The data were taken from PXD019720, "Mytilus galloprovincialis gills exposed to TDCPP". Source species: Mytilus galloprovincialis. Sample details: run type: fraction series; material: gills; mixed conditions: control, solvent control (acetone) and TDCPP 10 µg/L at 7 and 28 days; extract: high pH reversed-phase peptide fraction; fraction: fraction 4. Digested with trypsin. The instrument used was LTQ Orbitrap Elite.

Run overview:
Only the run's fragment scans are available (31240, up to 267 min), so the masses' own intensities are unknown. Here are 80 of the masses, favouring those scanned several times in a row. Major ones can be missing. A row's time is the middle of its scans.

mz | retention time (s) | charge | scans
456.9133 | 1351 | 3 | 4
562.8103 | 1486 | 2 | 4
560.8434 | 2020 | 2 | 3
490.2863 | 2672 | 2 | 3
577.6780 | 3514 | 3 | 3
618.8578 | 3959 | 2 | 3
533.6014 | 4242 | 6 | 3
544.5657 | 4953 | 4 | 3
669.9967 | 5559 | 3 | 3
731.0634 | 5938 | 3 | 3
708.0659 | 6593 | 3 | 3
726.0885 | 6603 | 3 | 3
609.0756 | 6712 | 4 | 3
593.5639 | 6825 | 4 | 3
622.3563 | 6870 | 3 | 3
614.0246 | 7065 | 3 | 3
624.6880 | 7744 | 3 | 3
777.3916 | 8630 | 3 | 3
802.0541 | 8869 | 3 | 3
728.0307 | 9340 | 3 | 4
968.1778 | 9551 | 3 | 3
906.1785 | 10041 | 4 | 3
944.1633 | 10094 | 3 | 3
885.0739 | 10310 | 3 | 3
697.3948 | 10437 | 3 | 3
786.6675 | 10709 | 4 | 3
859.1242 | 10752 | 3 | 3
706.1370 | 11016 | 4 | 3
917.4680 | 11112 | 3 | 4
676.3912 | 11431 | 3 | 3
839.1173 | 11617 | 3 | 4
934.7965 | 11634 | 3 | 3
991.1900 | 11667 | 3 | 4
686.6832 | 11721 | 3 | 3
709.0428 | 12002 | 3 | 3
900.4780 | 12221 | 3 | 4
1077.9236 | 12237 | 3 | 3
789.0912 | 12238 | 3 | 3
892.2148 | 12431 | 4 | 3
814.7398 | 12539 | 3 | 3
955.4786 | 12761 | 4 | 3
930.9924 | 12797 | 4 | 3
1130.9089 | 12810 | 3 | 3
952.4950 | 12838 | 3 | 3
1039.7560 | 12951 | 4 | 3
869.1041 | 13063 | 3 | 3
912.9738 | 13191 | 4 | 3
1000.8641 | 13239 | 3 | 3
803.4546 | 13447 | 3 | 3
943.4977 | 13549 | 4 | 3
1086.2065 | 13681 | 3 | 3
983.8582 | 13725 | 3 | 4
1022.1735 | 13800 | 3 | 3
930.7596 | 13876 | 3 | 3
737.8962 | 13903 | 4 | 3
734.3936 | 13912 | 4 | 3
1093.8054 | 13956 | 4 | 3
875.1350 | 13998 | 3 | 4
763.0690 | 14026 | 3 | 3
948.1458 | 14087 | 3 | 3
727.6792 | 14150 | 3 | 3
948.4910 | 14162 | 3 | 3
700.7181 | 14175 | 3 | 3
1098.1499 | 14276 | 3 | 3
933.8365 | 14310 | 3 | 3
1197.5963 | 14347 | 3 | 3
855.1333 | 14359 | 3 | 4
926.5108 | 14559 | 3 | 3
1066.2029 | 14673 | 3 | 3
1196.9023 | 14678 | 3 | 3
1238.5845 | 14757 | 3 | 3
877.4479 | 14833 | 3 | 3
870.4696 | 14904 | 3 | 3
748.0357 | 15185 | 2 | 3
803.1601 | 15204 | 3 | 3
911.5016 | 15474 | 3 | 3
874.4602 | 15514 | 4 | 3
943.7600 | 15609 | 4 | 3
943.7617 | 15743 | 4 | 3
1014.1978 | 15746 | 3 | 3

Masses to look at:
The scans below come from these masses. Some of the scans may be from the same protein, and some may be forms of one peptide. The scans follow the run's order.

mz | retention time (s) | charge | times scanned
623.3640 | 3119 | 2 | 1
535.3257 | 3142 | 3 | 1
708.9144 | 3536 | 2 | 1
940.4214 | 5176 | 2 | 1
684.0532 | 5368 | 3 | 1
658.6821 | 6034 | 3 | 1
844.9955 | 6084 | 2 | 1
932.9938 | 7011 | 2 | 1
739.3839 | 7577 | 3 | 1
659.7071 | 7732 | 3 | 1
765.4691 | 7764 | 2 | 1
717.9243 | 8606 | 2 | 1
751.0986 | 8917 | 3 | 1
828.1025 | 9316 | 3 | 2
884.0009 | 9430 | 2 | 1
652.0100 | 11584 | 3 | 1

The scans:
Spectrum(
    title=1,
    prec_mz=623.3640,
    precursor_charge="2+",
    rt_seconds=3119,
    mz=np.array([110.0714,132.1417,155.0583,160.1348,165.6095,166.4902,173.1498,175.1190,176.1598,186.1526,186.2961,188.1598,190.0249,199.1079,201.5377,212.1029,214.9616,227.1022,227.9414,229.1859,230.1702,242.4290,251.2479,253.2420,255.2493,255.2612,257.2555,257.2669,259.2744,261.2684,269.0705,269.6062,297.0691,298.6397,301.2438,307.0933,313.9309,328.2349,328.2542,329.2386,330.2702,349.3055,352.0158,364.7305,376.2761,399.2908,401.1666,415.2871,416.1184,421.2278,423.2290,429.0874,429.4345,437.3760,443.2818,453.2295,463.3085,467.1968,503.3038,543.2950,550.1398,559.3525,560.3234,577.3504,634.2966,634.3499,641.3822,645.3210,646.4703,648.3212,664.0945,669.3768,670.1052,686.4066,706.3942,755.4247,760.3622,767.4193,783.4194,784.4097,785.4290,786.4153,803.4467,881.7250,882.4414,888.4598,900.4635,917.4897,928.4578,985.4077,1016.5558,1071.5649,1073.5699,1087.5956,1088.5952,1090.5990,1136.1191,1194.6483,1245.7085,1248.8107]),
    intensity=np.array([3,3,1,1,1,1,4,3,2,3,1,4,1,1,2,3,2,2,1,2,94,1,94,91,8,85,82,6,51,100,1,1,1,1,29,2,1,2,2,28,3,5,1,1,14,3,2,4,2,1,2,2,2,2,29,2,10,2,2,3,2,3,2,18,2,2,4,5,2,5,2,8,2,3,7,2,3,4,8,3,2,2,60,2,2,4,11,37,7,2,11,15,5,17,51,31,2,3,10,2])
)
Fragment annotation: y1 = 376.2761 | y2 = 463.3085 | y3 = 577.3504 | y4 = 706.3942 | y5 = 803.4467 | y6 = 917.4897 | b1 = 329.2386 | b2 = 443.2818 | b4 = 669.3768 | b5 = 783.4194 | y3-NH3 = 560.3234 | y5-H2O = 785.4290 | y5-NH3 = 786.4153 | y6-NH3 = 900.4635 | a1 = 301.2438 | a2 = 415.2871 | a4 = 641.3822 | a5 = 755.4247 | cleaved tag = 230.1702
Interpretation: (tmt)-VNPENSK(tmt)
Reliability: 99%
Other candidates: none
Protein: Nuclear migration protein nudC (MGAL_10B074680, A0A8B6GXZ3)

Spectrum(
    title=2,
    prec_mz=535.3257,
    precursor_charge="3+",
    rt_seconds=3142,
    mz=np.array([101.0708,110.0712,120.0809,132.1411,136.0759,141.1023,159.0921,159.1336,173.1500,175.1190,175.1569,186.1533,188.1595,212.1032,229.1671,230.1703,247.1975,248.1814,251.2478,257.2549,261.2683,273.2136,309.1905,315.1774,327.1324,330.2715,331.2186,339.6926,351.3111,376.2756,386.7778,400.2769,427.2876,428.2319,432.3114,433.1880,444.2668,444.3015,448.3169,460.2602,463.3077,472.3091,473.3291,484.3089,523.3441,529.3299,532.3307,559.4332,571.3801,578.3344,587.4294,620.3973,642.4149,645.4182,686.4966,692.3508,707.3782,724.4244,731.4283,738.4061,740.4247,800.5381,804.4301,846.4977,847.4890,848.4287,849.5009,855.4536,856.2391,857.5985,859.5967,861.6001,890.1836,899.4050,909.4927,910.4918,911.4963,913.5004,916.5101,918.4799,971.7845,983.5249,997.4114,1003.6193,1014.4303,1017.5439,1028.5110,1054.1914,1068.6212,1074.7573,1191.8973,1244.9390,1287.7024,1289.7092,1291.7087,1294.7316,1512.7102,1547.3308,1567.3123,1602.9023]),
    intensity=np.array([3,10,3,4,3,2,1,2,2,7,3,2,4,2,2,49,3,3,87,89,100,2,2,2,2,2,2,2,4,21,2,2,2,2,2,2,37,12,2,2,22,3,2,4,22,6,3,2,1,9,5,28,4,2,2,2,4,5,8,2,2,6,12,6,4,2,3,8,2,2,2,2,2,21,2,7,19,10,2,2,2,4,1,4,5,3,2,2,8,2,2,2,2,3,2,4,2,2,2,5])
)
Fragment annotation: y1 = 376.2756 | y2 = 463.3077 | y3 = 578.3344 | y4 = 707.3782 | y5 = 804.4301 | y6 = 918.4799 | y7 = 1017.5439 | b1 = 587.4294 | b2 = 686.4966 | b3 = 800.5381 | a1 = 559.4332 | cleaved tag = 230.1703
Interpretation: (tmt)-K(tmt)VNPEN(deam)SK(tmt)
Reliability: 90%
Other candidates: none
Protein: Nuclear migration protein nudC (MGAL_10B074680, A0A8B6GXZ3)

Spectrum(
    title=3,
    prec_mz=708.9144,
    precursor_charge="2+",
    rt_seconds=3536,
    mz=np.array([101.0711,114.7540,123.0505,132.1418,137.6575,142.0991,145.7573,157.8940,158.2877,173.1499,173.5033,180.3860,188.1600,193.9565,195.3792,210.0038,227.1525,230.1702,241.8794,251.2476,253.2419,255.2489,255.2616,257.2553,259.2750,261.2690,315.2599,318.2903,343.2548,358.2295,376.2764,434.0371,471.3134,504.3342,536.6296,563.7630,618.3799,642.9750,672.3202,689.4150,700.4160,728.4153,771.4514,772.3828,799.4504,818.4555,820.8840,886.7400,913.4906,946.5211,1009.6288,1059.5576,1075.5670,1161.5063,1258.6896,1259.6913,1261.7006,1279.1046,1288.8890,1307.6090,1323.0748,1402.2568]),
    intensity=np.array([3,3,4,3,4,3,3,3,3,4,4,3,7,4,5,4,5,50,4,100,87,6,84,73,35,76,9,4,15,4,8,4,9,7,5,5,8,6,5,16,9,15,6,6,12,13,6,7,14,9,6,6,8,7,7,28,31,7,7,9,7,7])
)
Fragment annotation: y1 = 376.2764 | y2 = 504.3342 | y3 = 618.3799 | y4 = 689.4150 | y5 = 818.4555 | y6 = 946.5211 | b1 = 343.2548 | b2 = 471.3134 | b4 = 728.4153 | b5 = 799.4504 | b6 = 913.4906 | a1 = 315.2599 | a4 = 700.4160 | imm Q = 101.0711 | cleaved tag = 230.1702
Interpretation: (tmt)-LQQEANQK(tmt)
Reliability: 90%
Other candidates: none
Protein: Basal body-orientation factor 1 (MGAL_10B061481, A0A8B6CBQ6)

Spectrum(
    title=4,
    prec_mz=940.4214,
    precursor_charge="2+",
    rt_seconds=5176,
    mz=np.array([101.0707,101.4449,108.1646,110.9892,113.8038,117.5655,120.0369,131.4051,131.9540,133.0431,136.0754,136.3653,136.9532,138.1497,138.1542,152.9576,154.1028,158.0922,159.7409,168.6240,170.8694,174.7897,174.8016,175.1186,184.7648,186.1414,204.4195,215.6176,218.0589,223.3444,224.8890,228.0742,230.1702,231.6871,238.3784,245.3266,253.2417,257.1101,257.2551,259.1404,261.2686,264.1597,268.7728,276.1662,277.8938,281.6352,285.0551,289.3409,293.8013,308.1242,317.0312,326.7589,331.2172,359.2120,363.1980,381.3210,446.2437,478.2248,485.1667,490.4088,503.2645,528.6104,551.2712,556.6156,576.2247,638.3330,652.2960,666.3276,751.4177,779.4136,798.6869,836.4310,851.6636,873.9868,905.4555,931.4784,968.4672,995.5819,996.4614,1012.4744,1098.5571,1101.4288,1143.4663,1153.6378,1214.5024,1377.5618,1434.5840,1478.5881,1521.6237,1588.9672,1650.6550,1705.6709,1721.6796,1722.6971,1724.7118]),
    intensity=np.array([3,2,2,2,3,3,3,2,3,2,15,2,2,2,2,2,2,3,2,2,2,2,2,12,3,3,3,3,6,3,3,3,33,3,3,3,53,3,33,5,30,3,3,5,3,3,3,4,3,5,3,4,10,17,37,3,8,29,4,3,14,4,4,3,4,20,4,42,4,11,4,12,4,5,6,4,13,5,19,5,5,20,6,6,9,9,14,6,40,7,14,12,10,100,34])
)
Fragment annotation: y1 = 175.1186 | y2 = 276.1662 | y3 = 363.1980 | y4 = 478.2248 | y9 = 1101.4288 | y10 = 1214.5024 | y11 = 1377.5618 | y12 = 1434.5840 | y13 = 1521.6237 | b1 = 359.2120 | b2 = 446.2437 | b3 = 503.2645 | b4 = 666.3276 | b5 = 779.4136 | b6 = 836.4310 | b7 = 996.4614 | y1-NH3 = 158.0922 | y2-NH3 = 259.1404 | y5-NH3 = 576.2247 | a1 = 331.2172 | a4 = 638.3330 | a5 = 751.4177 | a7 = 968.4672 | internal-SGY = 308.1242 | imm Q = 101.0707 | imm C(cam) = 133.0431 | imm Y = 136.0754 | cleaved tag = 230.1702
Interpretation: (tmt)-ESGYIGC(cam)YQDDSTR
Reliability: 99%
Other candidates: none
Protein: WSC domain-containing protein (MGAL_10B078032, A0A8B6CJD5)

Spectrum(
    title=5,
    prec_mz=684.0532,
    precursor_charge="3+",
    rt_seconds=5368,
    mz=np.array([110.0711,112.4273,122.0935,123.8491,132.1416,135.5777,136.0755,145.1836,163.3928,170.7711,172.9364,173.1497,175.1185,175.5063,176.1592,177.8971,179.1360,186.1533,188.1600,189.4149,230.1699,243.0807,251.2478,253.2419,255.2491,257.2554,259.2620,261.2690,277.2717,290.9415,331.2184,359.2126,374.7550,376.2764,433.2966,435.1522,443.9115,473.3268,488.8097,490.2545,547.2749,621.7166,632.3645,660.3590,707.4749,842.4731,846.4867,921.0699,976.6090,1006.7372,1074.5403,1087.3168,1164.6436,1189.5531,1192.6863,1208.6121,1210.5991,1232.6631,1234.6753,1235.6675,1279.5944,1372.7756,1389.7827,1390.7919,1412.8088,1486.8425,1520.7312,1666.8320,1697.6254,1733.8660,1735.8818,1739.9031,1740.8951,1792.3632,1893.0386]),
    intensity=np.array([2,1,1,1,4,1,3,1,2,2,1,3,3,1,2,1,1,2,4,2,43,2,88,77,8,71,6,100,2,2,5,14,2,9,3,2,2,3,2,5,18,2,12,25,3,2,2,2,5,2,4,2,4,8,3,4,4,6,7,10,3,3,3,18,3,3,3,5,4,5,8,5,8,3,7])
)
Fragment annotation: y1 = 376.2764 | y4 = 976.6090 | y4++ = 488.8097 | y6 = 1192.6863 | y8 = 1390.7919 | y11++ = 846.4867 | b1 = 359.2126 | b2 = 490.2545 | b3 = 547.2749 | b4 = 660.3590 | b8 = 1074.5403 | b9 = 1189.5531 | y8-H2O = 1372.7756 | y9-NH3 = 1486.8425 | a1 = 331.2184 | a4 = 632.3645 | cleaved tag = 230.1699
Interpretation: (tmt)-EMGLPTSEDQK(tmt)K(tmt)
Reliability: 99%
Other candidates: none
Protein: Nuclear migration protein nudC (MGAL_10B074680, A0A8B6GXZ3)

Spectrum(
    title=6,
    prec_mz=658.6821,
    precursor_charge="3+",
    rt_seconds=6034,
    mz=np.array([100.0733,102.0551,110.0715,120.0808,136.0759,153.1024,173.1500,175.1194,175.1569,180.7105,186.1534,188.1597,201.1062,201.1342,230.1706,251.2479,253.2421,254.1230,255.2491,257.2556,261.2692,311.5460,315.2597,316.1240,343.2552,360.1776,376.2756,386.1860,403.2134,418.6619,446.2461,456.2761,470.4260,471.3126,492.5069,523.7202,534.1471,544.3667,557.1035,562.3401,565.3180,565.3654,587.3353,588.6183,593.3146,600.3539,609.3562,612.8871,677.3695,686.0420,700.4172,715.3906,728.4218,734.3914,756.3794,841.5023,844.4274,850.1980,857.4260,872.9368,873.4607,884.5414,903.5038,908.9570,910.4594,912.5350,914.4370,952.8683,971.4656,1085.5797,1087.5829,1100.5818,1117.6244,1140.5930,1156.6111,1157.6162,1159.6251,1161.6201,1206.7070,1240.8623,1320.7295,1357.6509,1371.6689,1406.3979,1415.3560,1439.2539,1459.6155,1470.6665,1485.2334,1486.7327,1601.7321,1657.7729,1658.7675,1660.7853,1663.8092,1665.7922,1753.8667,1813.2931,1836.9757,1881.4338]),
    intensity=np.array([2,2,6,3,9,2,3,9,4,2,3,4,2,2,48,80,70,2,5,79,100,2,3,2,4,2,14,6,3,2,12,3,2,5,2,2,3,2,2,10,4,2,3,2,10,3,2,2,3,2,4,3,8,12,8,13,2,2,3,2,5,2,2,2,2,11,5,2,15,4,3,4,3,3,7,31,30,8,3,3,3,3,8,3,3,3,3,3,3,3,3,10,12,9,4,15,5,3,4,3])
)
Fragment annotation: y1 = 376.2756 | y3 = 562.3401 | y4 = 677.3695 | y5 = 734.3914 | y9 = 1117.6244 | b2 = 446.2461 | b3 = 593.3146 | b4 = 756.3794 | b5 = 857.4260 | b6 = 914.4370 | b7 = 971.4656 | y6-NH3 = 873.4607 | y9-NH3 = 1100.5818 | a3 = 565.3180 | imm E = 102.0551 | imm F = 120.0808 | imm Y = 136.0759 | cleaved tag = 230.1706
Interpretation: (tmt)-TDFYTGGLRGDGEK(tmt)
Reliability: 90%
Other candidates: none
Protein: Nuclear migration protein nudC (MGAL_10B074680, A0A8B6GXZ3)

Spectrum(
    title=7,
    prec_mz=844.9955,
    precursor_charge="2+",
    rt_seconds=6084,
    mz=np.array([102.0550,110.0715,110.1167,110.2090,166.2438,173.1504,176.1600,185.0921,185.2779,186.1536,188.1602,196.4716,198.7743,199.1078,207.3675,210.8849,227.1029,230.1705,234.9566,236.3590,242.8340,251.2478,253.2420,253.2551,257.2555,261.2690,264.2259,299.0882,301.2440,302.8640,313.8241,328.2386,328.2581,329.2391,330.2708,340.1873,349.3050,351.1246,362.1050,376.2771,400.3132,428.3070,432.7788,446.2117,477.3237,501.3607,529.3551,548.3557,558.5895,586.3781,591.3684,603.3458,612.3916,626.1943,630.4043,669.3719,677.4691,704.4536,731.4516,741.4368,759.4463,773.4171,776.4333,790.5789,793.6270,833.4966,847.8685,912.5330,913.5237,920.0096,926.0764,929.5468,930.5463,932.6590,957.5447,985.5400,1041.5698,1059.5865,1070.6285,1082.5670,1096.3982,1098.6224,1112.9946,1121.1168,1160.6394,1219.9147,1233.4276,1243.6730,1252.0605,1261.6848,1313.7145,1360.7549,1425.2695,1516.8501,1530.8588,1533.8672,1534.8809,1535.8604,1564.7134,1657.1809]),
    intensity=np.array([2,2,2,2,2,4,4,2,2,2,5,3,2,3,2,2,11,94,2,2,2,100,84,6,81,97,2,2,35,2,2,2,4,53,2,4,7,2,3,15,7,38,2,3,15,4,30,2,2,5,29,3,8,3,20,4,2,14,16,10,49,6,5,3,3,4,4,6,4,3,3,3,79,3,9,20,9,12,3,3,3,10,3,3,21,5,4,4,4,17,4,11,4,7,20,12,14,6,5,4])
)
Fragment annotation: y1 = 376.2771 | y2 = 477.3237 | y3 = 591.3684 | y4 = 704.4536 | y5 = 833.4966 | y6 = 930.5463 | y7 = 1059.5865 | y8 = 1160.6394 | y9 = 1261.6848 | y10 = 1360.7549 | b1 = 329.2391 | b2 = 428.3070 | b3 = 529.3551 | b4 = 630.4043 | b5 = 759.4463 | b7 = 985.5400 | b8 = 1098.6224 | b10 = 1313.7145 | y6-H2O = 912.5330 | y6-NH3 = 913.5237 | y7-H2O = 1041.5698 | y9-H2O = 1243.6730 | b4-H2O = 612.3916 | b5-H2O = 741.4368 | a1 = 301.2440 | a2 = 400.3132 | a3 = 501.3607 | a5 = 731.4516 | a7 = 957.5447 | a8 = 1070.6285 | internal-EP-CO = 199.1078 | internal-EP = 227.1029 | internal-PEI = 340.1873 | imm E = 102.0550 | cleaved tag = 230.1705
Interpretation: (tmt)-VVTTEPEINTK(tmt)
Reliability: 99%
Other candidates: none
Protein: Nuclear migration protein nudC (MGAL_10B074680, A0A8B6GXZ3)

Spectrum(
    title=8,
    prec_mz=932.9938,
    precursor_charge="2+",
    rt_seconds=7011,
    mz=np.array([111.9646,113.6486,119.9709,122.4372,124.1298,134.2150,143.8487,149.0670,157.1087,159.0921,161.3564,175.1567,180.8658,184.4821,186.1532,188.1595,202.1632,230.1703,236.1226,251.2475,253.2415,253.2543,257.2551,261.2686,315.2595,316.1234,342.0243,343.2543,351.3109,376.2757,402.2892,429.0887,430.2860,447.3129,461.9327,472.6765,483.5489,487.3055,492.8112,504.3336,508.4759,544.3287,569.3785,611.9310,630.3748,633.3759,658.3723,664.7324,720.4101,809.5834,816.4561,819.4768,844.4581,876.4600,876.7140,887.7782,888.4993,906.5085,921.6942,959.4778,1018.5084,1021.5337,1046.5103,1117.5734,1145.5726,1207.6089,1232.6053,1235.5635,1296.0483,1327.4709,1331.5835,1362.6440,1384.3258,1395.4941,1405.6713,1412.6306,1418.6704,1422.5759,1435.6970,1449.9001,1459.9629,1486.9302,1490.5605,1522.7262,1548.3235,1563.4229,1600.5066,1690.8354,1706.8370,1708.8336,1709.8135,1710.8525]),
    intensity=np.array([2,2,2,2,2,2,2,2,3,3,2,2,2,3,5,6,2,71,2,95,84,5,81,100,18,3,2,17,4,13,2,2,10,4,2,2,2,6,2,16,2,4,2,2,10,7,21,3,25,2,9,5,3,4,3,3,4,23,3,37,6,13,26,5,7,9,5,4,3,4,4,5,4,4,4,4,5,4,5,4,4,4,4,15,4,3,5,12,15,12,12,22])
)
Fragment annotation: y1 = 376.2757 | y2 = 447.3129 | y3 = 504.3336 | y4 = 633.3759 | y5 = 720.4101 | y6 = 819.4768 | y7 = 906.5085 | y8 = 1021.5337 | y9 = 1207.6089 | y12 = 1435.6970 | y13 = 1522.7262 | b1 = 343.2543 | b2 = 430.2860 | b3 = 487.3055 | b4 = 544.3287 | b5 = 658.3723 | b6 = 844.4581 | b7 = 959.4778 | b8 = 1046.5103 | b9 = 1145.5726 | b10 = 1232.6053 | b12 = 1418.6704 | y7-H2O = 888.4993 | a1 = 315.2595 | a2 = 402.2892 | a5 = 630.3748 | a6 = 816.4561 | a8 = 1018.5084 | internal-SGGN = 316.1234 | imm W = 159.0921 | cleaved tag = 230.1703
Interpretation: (tmt)-ISGGNWDSVSEGAK(tmt)
Reliability: 99%
Other candidates: none
Protein: Ribosomal protein S6 kinase (MGAL_10B027742, A0A8B6C8G8)

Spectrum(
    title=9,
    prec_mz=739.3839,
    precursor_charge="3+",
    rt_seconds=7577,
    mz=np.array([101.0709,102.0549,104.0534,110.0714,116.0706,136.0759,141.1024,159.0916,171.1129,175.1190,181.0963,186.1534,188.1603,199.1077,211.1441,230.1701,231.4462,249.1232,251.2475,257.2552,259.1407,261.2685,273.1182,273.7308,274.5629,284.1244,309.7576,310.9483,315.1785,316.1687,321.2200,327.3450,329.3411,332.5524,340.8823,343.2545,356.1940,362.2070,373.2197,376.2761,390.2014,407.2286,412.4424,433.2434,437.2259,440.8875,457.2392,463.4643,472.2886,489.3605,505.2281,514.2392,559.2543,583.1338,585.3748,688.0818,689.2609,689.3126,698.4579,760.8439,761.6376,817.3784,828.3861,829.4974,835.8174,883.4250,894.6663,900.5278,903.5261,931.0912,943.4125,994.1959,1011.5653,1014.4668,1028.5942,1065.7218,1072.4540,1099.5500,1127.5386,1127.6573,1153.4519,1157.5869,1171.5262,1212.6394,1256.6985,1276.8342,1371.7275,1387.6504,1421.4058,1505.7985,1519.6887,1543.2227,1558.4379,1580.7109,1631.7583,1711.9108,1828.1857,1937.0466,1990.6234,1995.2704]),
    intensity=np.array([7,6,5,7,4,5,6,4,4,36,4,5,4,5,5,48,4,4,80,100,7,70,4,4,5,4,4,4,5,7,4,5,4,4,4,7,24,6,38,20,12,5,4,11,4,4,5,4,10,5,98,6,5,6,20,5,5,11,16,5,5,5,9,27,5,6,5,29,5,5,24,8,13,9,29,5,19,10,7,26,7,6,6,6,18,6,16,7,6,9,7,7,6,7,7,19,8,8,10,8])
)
Fragment annotation: y1 = 175.1190 | y3 = 373.2197 | y4 = 472.2886 | y5 = 585.3748 | y6 = 698.4579 | y7 = 829.4974 | y8 = 900.5278 | y9 = 1028.5942 | y10 = 1127.6573 | y11 = 1256.6985 | y12 = 1371.7275 | y15 = 1711.9108 | b1 = 390.2014 | b2 = 505.2281 | b4 = 689.3126 | b10 = 1387.6504 | b12 = 1631.7583 | y2-NH3 = 259.1407 | y3-NH3 = 356.1940 | y9-NH3 = 1011.5653 | b5-NH3 = 828.3861 | b6-NH3 = 943.4125 | b7-NH3 = 1072.4540 | b8-NH3 = 1171.5262 | a1 = 362.2070 | internal-PT-CO = 171.1129 | internal-PT-H2O = 181.0963 | internal-PT = 199.1077 | internal-AMI = 316.1687 | imm Q = 101.0709 | imm E = 102.0549 | imm M = 104.0534 | cleaved tag = 230.1701
Interpretation: (tmt)-C(cam)DPSRDEVQAMIIVPTR
Reliability: 99%
Other candidates: none
Protein: RNA helicase (MGAL_10B063379, A0A126Q9D7)

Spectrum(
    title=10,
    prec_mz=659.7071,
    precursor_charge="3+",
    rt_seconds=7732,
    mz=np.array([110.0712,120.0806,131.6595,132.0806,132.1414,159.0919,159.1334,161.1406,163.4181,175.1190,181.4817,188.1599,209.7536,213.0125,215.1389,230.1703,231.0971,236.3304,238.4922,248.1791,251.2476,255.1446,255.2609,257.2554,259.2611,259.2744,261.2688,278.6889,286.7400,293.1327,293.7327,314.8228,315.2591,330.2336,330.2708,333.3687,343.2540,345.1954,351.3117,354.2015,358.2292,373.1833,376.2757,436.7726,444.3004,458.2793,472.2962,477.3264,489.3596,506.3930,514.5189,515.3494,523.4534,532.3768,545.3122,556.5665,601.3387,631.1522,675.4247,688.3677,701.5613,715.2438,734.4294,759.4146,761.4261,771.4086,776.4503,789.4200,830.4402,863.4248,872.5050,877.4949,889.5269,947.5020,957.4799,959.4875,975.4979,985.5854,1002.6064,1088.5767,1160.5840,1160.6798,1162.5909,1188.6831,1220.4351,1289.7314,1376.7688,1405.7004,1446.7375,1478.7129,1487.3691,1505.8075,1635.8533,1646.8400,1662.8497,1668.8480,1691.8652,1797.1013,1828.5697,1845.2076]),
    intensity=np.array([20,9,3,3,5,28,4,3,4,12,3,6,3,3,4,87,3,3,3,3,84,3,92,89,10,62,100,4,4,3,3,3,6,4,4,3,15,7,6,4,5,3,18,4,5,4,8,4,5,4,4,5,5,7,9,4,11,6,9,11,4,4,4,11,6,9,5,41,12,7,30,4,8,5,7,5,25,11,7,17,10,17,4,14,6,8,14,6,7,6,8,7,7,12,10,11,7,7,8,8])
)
Fragment annotation: y1 = 376.2757 | y2 = 532.3768 | y4 = 776.4503 | y5 = 889.5269 | y6 = 1002.6064 | y7 = 1188.6831 | y8 = 1289.7314 | y9 = 1376.7688 | y10 = 1505.8075 | b1 = 343.2540 | b2 = 472.2962 | b3 = 601.3387 | b4 = 688.3677 | b5 = 789.4200 | b6 = 975.4979 | b7 = 1088.5767 | y2-NH3 = 515.3494 | y4-NH3 = 759.4146 | y5-NH3 = 872.5050 | y6-NH3 = 985.5854 | b5-H2O = 771.4086 | b6-H2O = 957.4799 | a1 = 315.2591 | a2 = 444.3004 | a5 = 761.4261 | a6 = 947.5020 | imm W = 159.0919 | cleaved tag = 230.1703
Interpretation: (tmt)-IEESTWIIEDRK(tmt)
Reliability: 99%
Other candidates: none
Protein: Nuclear migration protein nudC (MGAL_10B074680, A0A8B6GXZ3)

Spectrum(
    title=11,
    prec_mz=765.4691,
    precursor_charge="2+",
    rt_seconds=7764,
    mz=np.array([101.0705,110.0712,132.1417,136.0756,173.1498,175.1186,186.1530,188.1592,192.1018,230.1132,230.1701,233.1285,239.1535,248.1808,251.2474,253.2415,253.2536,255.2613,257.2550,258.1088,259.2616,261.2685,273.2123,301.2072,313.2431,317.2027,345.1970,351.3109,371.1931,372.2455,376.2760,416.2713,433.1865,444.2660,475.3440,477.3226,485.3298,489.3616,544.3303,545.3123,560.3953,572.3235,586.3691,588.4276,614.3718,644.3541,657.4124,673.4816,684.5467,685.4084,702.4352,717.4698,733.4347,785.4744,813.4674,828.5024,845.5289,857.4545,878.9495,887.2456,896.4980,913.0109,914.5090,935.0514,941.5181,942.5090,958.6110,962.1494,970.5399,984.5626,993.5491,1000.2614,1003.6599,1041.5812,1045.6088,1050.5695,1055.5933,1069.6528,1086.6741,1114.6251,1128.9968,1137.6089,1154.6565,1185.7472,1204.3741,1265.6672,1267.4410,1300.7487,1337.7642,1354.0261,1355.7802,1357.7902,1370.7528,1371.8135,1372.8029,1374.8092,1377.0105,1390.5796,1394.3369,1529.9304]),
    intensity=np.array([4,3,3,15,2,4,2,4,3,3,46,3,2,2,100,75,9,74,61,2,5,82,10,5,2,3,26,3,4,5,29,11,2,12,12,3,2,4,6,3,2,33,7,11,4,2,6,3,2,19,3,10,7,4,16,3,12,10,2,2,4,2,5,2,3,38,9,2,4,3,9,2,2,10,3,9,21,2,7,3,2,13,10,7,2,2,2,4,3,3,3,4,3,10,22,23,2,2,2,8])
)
Fragment annotation: y1 = 376.2760 | y2 = 475.3440 | y3 = 588.4276 | y4 = 717.4698 | y5 = 845.5289 | y6 = 958.6110 | y7 = 1086.6741 | y8 = 1185.7472 | b1 = 345.1970 | b2 = 444.2660 | b3 = 572.3235 | b4 = 685.4084 | b5 = 813.4674 | b6 = 942.5090 | b7 = 1055.5933 | b8 = 1154.6565 | y5-NH3 = 828.5024 | y7-NH3 = 1069.6528 | a1 = 317.2027 | a2 = 416.2713 | a3 = 544.3303 | a4 = 657.4124 | a5 = 785.4744 | a6 = 914.5090 | p = 1529.9304 | internal-LQE = 371.1931 | imm Q = 101.0705 | cleaved tag = 230.1701
Interpretation: (tmt)-DVQLQEIVK(tmt)
Reliability: 99%
Other candidates: none
Protein: Cilia- and flagella-associated protein 58 central coiled coil domain-containing protein (MGAL_10B020598, A0A8B6DMR2)

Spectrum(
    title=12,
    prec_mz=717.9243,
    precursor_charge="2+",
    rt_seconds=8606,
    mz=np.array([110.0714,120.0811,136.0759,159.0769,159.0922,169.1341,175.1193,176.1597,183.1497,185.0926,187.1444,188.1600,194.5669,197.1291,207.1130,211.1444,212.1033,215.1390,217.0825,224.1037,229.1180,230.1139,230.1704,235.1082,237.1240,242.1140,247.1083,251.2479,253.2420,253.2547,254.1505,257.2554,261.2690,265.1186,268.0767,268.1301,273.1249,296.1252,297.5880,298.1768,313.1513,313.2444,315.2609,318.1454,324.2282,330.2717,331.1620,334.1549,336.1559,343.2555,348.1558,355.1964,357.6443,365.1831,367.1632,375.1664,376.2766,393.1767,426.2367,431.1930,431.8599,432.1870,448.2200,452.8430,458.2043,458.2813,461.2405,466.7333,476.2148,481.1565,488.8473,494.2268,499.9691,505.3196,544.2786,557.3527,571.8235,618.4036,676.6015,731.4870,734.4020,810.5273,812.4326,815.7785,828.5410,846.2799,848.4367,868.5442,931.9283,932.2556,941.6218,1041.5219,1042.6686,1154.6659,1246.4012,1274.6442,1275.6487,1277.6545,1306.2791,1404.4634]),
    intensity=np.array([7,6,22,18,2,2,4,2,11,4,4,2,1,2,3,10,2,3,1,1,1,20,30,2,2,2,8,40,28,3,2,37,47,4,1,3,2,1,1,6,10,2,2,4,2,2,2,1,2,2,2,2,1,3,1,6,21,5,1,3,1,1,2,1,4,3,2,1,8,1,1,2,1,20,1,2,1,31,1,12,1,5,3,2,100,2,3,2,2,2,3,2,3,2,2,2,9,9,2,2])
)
Fragment annotation: y1 = 376.2766 | y2 = 505.3196 | y3 = 618.4036 | y4 = 731.4870 | y5 = 828.5410 | y6 = 941.6218 | y7 = 1042.6686 | b2 = 159.0769 | b3 = 230.1139 | b4 = 393.1767 | b5 = 494.2268 | y5-H2O = 810.5273 | b3-H2O = 212.1033 | b4-H2O = 375.1664 | b5-H2O = 476.2148 | a4 = 365.1831 | internal-IP-CO = 183.1497 | internal-TI-CO = 187.1444 | internal-TI-H2O = 197.1291 | internal-AY-CO = 207.1130 | internal-IP = 211.1444 | internal-TI = 215.1390 | internal-AY = 235.1082 | internal-YT-CO = 237.1240 | internal-YT-H2O = 247.1083 | internal-YT = 265.1186 | internal-AYT-H2O = 318.1454 | internal-IPI = 324.2282 | internal-AYT = 336.1559 | imm Y = 136.0759 | cleaved tag = 230.1704
Interpretation: TGAYTIPILEK(tmt)
Reliability: 99%
Other candidates: none
Protein: RNA helicase (MGAL_10B063379, A0A126Q9D7)

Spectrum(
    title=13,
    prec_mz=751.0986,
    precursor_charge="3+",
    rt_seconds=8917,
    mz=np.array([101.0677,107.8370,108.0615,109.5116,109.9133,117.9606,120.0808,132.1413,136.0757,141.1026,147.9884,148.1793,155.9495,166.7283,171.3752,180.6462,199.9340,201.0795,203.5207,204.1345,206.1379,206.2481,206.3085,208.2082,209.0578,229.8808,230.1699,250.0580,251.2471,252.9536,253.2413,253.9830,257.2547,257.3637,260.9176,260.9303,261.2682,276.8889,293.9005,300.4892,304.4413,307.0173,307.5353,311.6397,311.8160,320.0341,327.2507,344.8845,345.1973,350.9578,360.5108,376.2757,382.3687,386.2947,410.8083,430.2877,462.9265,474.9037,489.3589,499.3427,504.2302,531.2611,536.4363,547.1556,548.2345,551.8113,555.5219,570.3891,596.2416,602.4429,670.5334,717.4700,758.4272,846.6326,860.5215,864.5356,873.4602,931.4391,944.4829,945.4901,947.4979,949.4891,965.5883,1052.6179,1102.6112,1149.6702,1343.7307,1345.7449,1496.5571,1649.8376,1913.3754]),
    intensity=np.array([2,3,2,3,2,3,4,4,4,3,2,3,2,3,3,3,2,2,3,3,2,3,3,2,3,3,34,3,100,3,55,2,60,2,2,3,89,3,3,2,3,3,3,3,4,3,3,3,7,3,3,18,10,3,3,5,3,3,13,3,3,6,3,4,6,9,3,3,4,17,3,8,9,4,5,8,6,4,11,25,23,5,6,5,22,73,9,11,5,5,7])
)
Fragment annotation: y1 = 376.2757 | y2 = 489.3589 | y3 = 602.4429 | y4 = 717.4700 | y5 = 864.5356 | y6 = 965.5883 | y7 = 1052.6179 | y8 = 1149.6702 | b1 = 345.1973 | b3 = 531.2611 | b6 = 1102.6112 | b6++ = 551.8113 | b11 = 1649.8376 | y10-H2O = 1345.7449 | b12-NH3++ = 873.4602 | internal-PSTFD = 548.2345 | imm F = 120.0808 | cleaved tag = 230.1699
Interpretation: (tmt)-DGEK(tmt)VDPSTFDLLK(tmt)
Reliability: 99%
Other candidates: none
Protein: Ribosomal protein S6 kinase (MGAL_10B027742, A0A8B6C8G8)

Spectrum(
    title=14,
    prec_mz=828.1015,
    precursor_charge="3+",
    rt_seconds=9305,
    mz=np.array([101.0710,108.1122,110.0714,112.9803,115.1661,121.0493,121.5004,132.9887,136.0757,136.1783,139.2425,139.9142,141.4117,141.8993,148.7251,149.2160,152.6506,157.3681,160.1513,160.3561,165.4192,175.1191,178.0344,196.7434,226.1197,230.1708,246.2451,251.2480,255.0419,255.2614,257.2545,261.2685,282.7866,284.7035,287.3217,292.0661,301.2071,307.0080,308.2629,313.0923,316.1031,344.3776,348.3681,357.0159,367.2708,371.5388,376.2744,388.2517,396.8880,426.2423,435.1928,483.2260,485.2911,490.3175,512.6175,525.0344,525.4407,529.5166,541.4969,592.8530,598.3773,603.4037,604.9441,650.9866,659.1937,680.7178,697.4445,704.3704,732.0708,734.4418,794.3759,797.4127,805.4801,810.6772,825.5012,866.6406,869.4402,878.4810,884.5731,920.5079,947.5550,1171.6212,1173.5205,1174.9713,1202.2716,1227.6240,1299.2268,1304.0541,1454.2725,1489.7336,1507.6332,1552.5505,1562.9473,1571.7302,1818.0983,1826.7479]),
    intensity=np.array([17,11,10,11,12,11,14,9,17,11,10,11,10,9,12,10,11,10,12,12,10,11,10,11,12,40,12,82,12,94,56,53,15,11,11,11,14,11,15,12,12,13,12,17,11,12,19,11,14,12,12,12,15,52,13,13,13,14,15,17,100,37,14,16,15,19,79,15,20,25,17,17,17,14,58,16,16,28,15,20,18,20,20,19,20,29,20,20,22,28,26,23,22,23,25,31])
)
Fragment annotation: y1 = 376.2744 | y2 = 490.3175 | y3 = 603.4037 | y4 = 734.4418 | y5 = 805.4801 | y6 = 920.5079 | b1 = 301.2071 | b3 = 485.2911 | b4 = 598.3773 | b5 = 697.4445 | b6 = 825.5012 | imm Q = 101.0710 | imm Y = 136.0757 | cleaved tag = 230.1708
Interpretation: (tmt)-APSIVQSEEGATYDAMLNK(tmt)
Reliability: 99%
Other candidates: none
Protein: Formyltetrahydrofolate dehydrogenase (MGAL_10B092201A, A0A8B6EX80)

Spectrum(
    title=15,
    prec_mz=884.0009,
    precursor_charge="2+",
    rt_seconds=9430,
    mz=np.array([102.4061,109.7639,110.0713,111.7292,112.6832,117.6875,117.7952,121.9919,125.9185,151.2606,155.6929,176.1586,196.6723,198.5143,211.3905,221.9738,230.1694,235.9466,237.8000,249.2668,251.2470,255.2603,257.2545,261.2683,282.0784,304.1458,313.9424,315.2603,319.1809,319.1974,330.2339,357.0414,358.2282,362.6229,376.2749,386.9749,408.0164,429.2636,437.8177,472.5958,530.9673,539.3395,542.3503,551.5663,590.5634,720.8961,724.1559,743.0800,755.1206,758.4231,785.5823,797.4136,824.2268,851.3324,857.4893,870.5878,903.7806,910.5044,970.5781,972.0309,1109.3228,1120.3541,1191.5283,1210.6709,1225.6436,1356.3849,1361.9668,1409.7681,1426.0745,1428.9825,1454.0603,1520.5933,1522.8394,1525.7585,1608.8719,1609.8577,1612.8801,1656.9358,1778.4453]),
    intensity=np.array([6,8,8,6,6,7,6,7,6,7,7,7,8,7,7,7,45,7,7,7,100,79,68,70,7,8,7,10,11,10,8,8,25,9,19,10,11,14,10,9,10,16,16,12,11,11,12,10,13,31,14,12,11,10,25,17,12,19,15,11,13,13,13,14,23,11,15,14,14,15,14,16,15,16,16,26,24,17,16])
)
Fragment annotation: y1 = 376.2749 | y2 = 539.3395 | y4 = 797.4136 | y5 = 910.5044 | y8 = 1225.6436 | y10 = 1409.7681 | b1 = 358.2282 | b2 = 429.2636 | b3 = 542.3503 | b5 = 758.4231 | b6 = 857.4893 | b7 = 970.5781 | a1 = 330.2339 | cleaved tag = 230.1694
Interpretation: (tmt)-QAISEVLEEYK(tmt)
Reliability: 99%
Other candidates: none
Protein: Formyltetrahydrofolate dehydrogenase (MGAL_10B092201A, A0A8B6EX80)

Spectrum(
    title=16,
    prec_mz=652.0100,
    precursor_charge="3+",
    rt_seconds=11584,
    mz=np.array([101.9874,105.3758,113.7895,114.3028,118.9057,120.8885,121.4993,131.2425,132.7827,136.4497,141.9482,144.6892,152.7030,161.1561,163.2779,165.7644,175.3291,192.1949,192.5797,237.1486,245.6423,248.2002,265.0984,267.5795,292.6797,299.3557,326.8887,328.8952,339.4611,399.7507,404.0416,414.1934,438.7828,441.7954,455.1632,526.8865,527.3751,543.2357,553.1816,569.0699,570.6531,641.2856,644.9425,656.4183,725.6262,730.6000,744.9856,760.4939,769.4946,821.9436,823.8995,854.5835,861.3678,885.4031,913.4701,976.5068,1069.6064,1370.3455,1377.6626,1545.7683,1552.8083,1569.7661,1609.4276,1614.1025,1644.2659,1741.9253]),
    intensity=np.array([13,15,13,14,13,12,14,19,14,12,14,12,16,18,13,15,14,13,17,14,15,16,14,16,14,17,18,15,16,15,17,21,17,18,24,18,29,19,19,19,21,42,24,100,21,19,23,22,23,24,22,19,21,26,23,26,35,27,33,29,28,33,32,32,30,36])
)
Fragment annotation: y5 = 641.2856 | y7 = 885.4031 | b3 = 527.3751 | b4 = 656.4183 | b5 = 769.4946 | b8 = 1069.6064
Interpretation: (tmt)-LLAELNADMLESSYR
Reliability: 90%
Other candidates: none
Protein: BTB domain-containing protein (MGAL_10B057988, A0A8B6GV78)

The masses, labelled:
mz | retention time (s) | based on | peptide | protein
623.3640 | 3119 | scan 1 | (tmt)-VNPENSK(tmt) | Nuclear migration protein nudC (A0A8B6GXZ3)
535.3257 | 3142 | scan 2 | (tmt)-K(tmt)VNPEN(deam)SK(tmt) | Nuclear migration protein nudC (A0A8B6GXZ3)
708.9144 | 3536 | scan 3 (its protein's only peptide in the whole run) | (tmt)-LQQEANQK(tmt) | Basal body-orientation factor 1 (A0A8B6CBQ6) (rests on one peptide)
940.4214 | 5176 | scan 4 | (tmt)-ESGYIGC(cam)YQDDSTR | WSC domain-containing protein (A0A8B6CJD5)
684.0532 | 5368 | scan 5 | (tmt)-EMGLPTSEDQK(tmt)K(tmt) | Nuclear migration protein nudC (A0A8B6GXZ3)
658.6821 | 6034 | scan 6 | (tmt)-TDFYTGGLRGDGEK(tmt) | Nuclear migration protein nudC (A0A8B6GXZ3)
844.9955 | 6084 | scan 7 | (tmt)-VVTTEPEINTK(tmt) | Nuclear migration protein nudC (A0A8B6GXZ3)
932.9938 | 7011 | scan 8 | (tmt)-ISGGNWDSVSEGAK(tmt) | Ribosomal protein S6 kinase (A0A8B6C8G8)
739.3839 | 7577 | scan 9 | (tmt)-C(cam)DPSRDEVQAMIIVPTR | RNA helicase (A0A126Q9D7)
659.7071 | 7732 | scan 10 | (tmt)-IEESTWIIEDRK(tmt) | Nuclear migration protein nudC (A0A8B6GXZ3)
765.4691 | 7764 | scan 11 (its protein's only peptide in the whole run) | (tmt)-DVQLQEIVK(tmt) | Cilia- and flagella-associated protein 58 central coiled coil domain-containing protein (A0A8B6DMR2) (rests on one peptide)
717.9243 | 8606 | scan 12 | TGAYTIPILEK(tmt) | RNA helicase (A0A126Q9D7)
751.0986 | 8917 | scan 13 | (tmt)-DGEK(tmt)VDPSTFDLLK(tmt) | Ribosomal protein S6 kinase (A0A8B6C8G8)
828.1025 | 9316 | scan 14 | (tmt)-APSIVQSEEGATYDAMLNK(tmt) | Formyltetrahydrofolate dehydrogenase (A0A8B6EX80)
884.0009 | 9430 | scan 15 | (tmt)-QAISEVLEEYK(tmt) | Formyltetrahydrofolate dehydrogenase (A0A8B6EX80)
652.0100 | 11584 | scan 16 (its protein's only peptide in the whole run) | (tmt)-LLAELNADMLESSYR | BTB domain-containing protein (A0A8B6GV78) (rests on one peptide)

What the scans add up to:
- Scans 1, 2, 5, 6, 7 and 10: 6 peptides of Nuclear migration protein nudC (MGAL_10B074680, A0A8B6GXZ3). These scans cover residues 37-50, 230-241, 259-277 and 300-311 of its 333 residues.
- Scans 8 and 13: 2 peptides of Ribosomal protein S6 kinase (MGAL_10B027742, A0A8B6C8G8). These scans cover residues 50-63 and 633-646 of its 732 residues.
- Scans 9 and 12: 2 peptides of RNA helicase (MGAL_10B063379, A0A126Q9D7). These scans cover residues 107-134 of its 443 residues.
- Scans 14 and 15: 2 peptides of Formyltetrahydrofolate dehydrogenase (MGAL_10B092201A, A0A8B6EX80). These scans cover residues 84-94 and 208-226 of its 845 residues.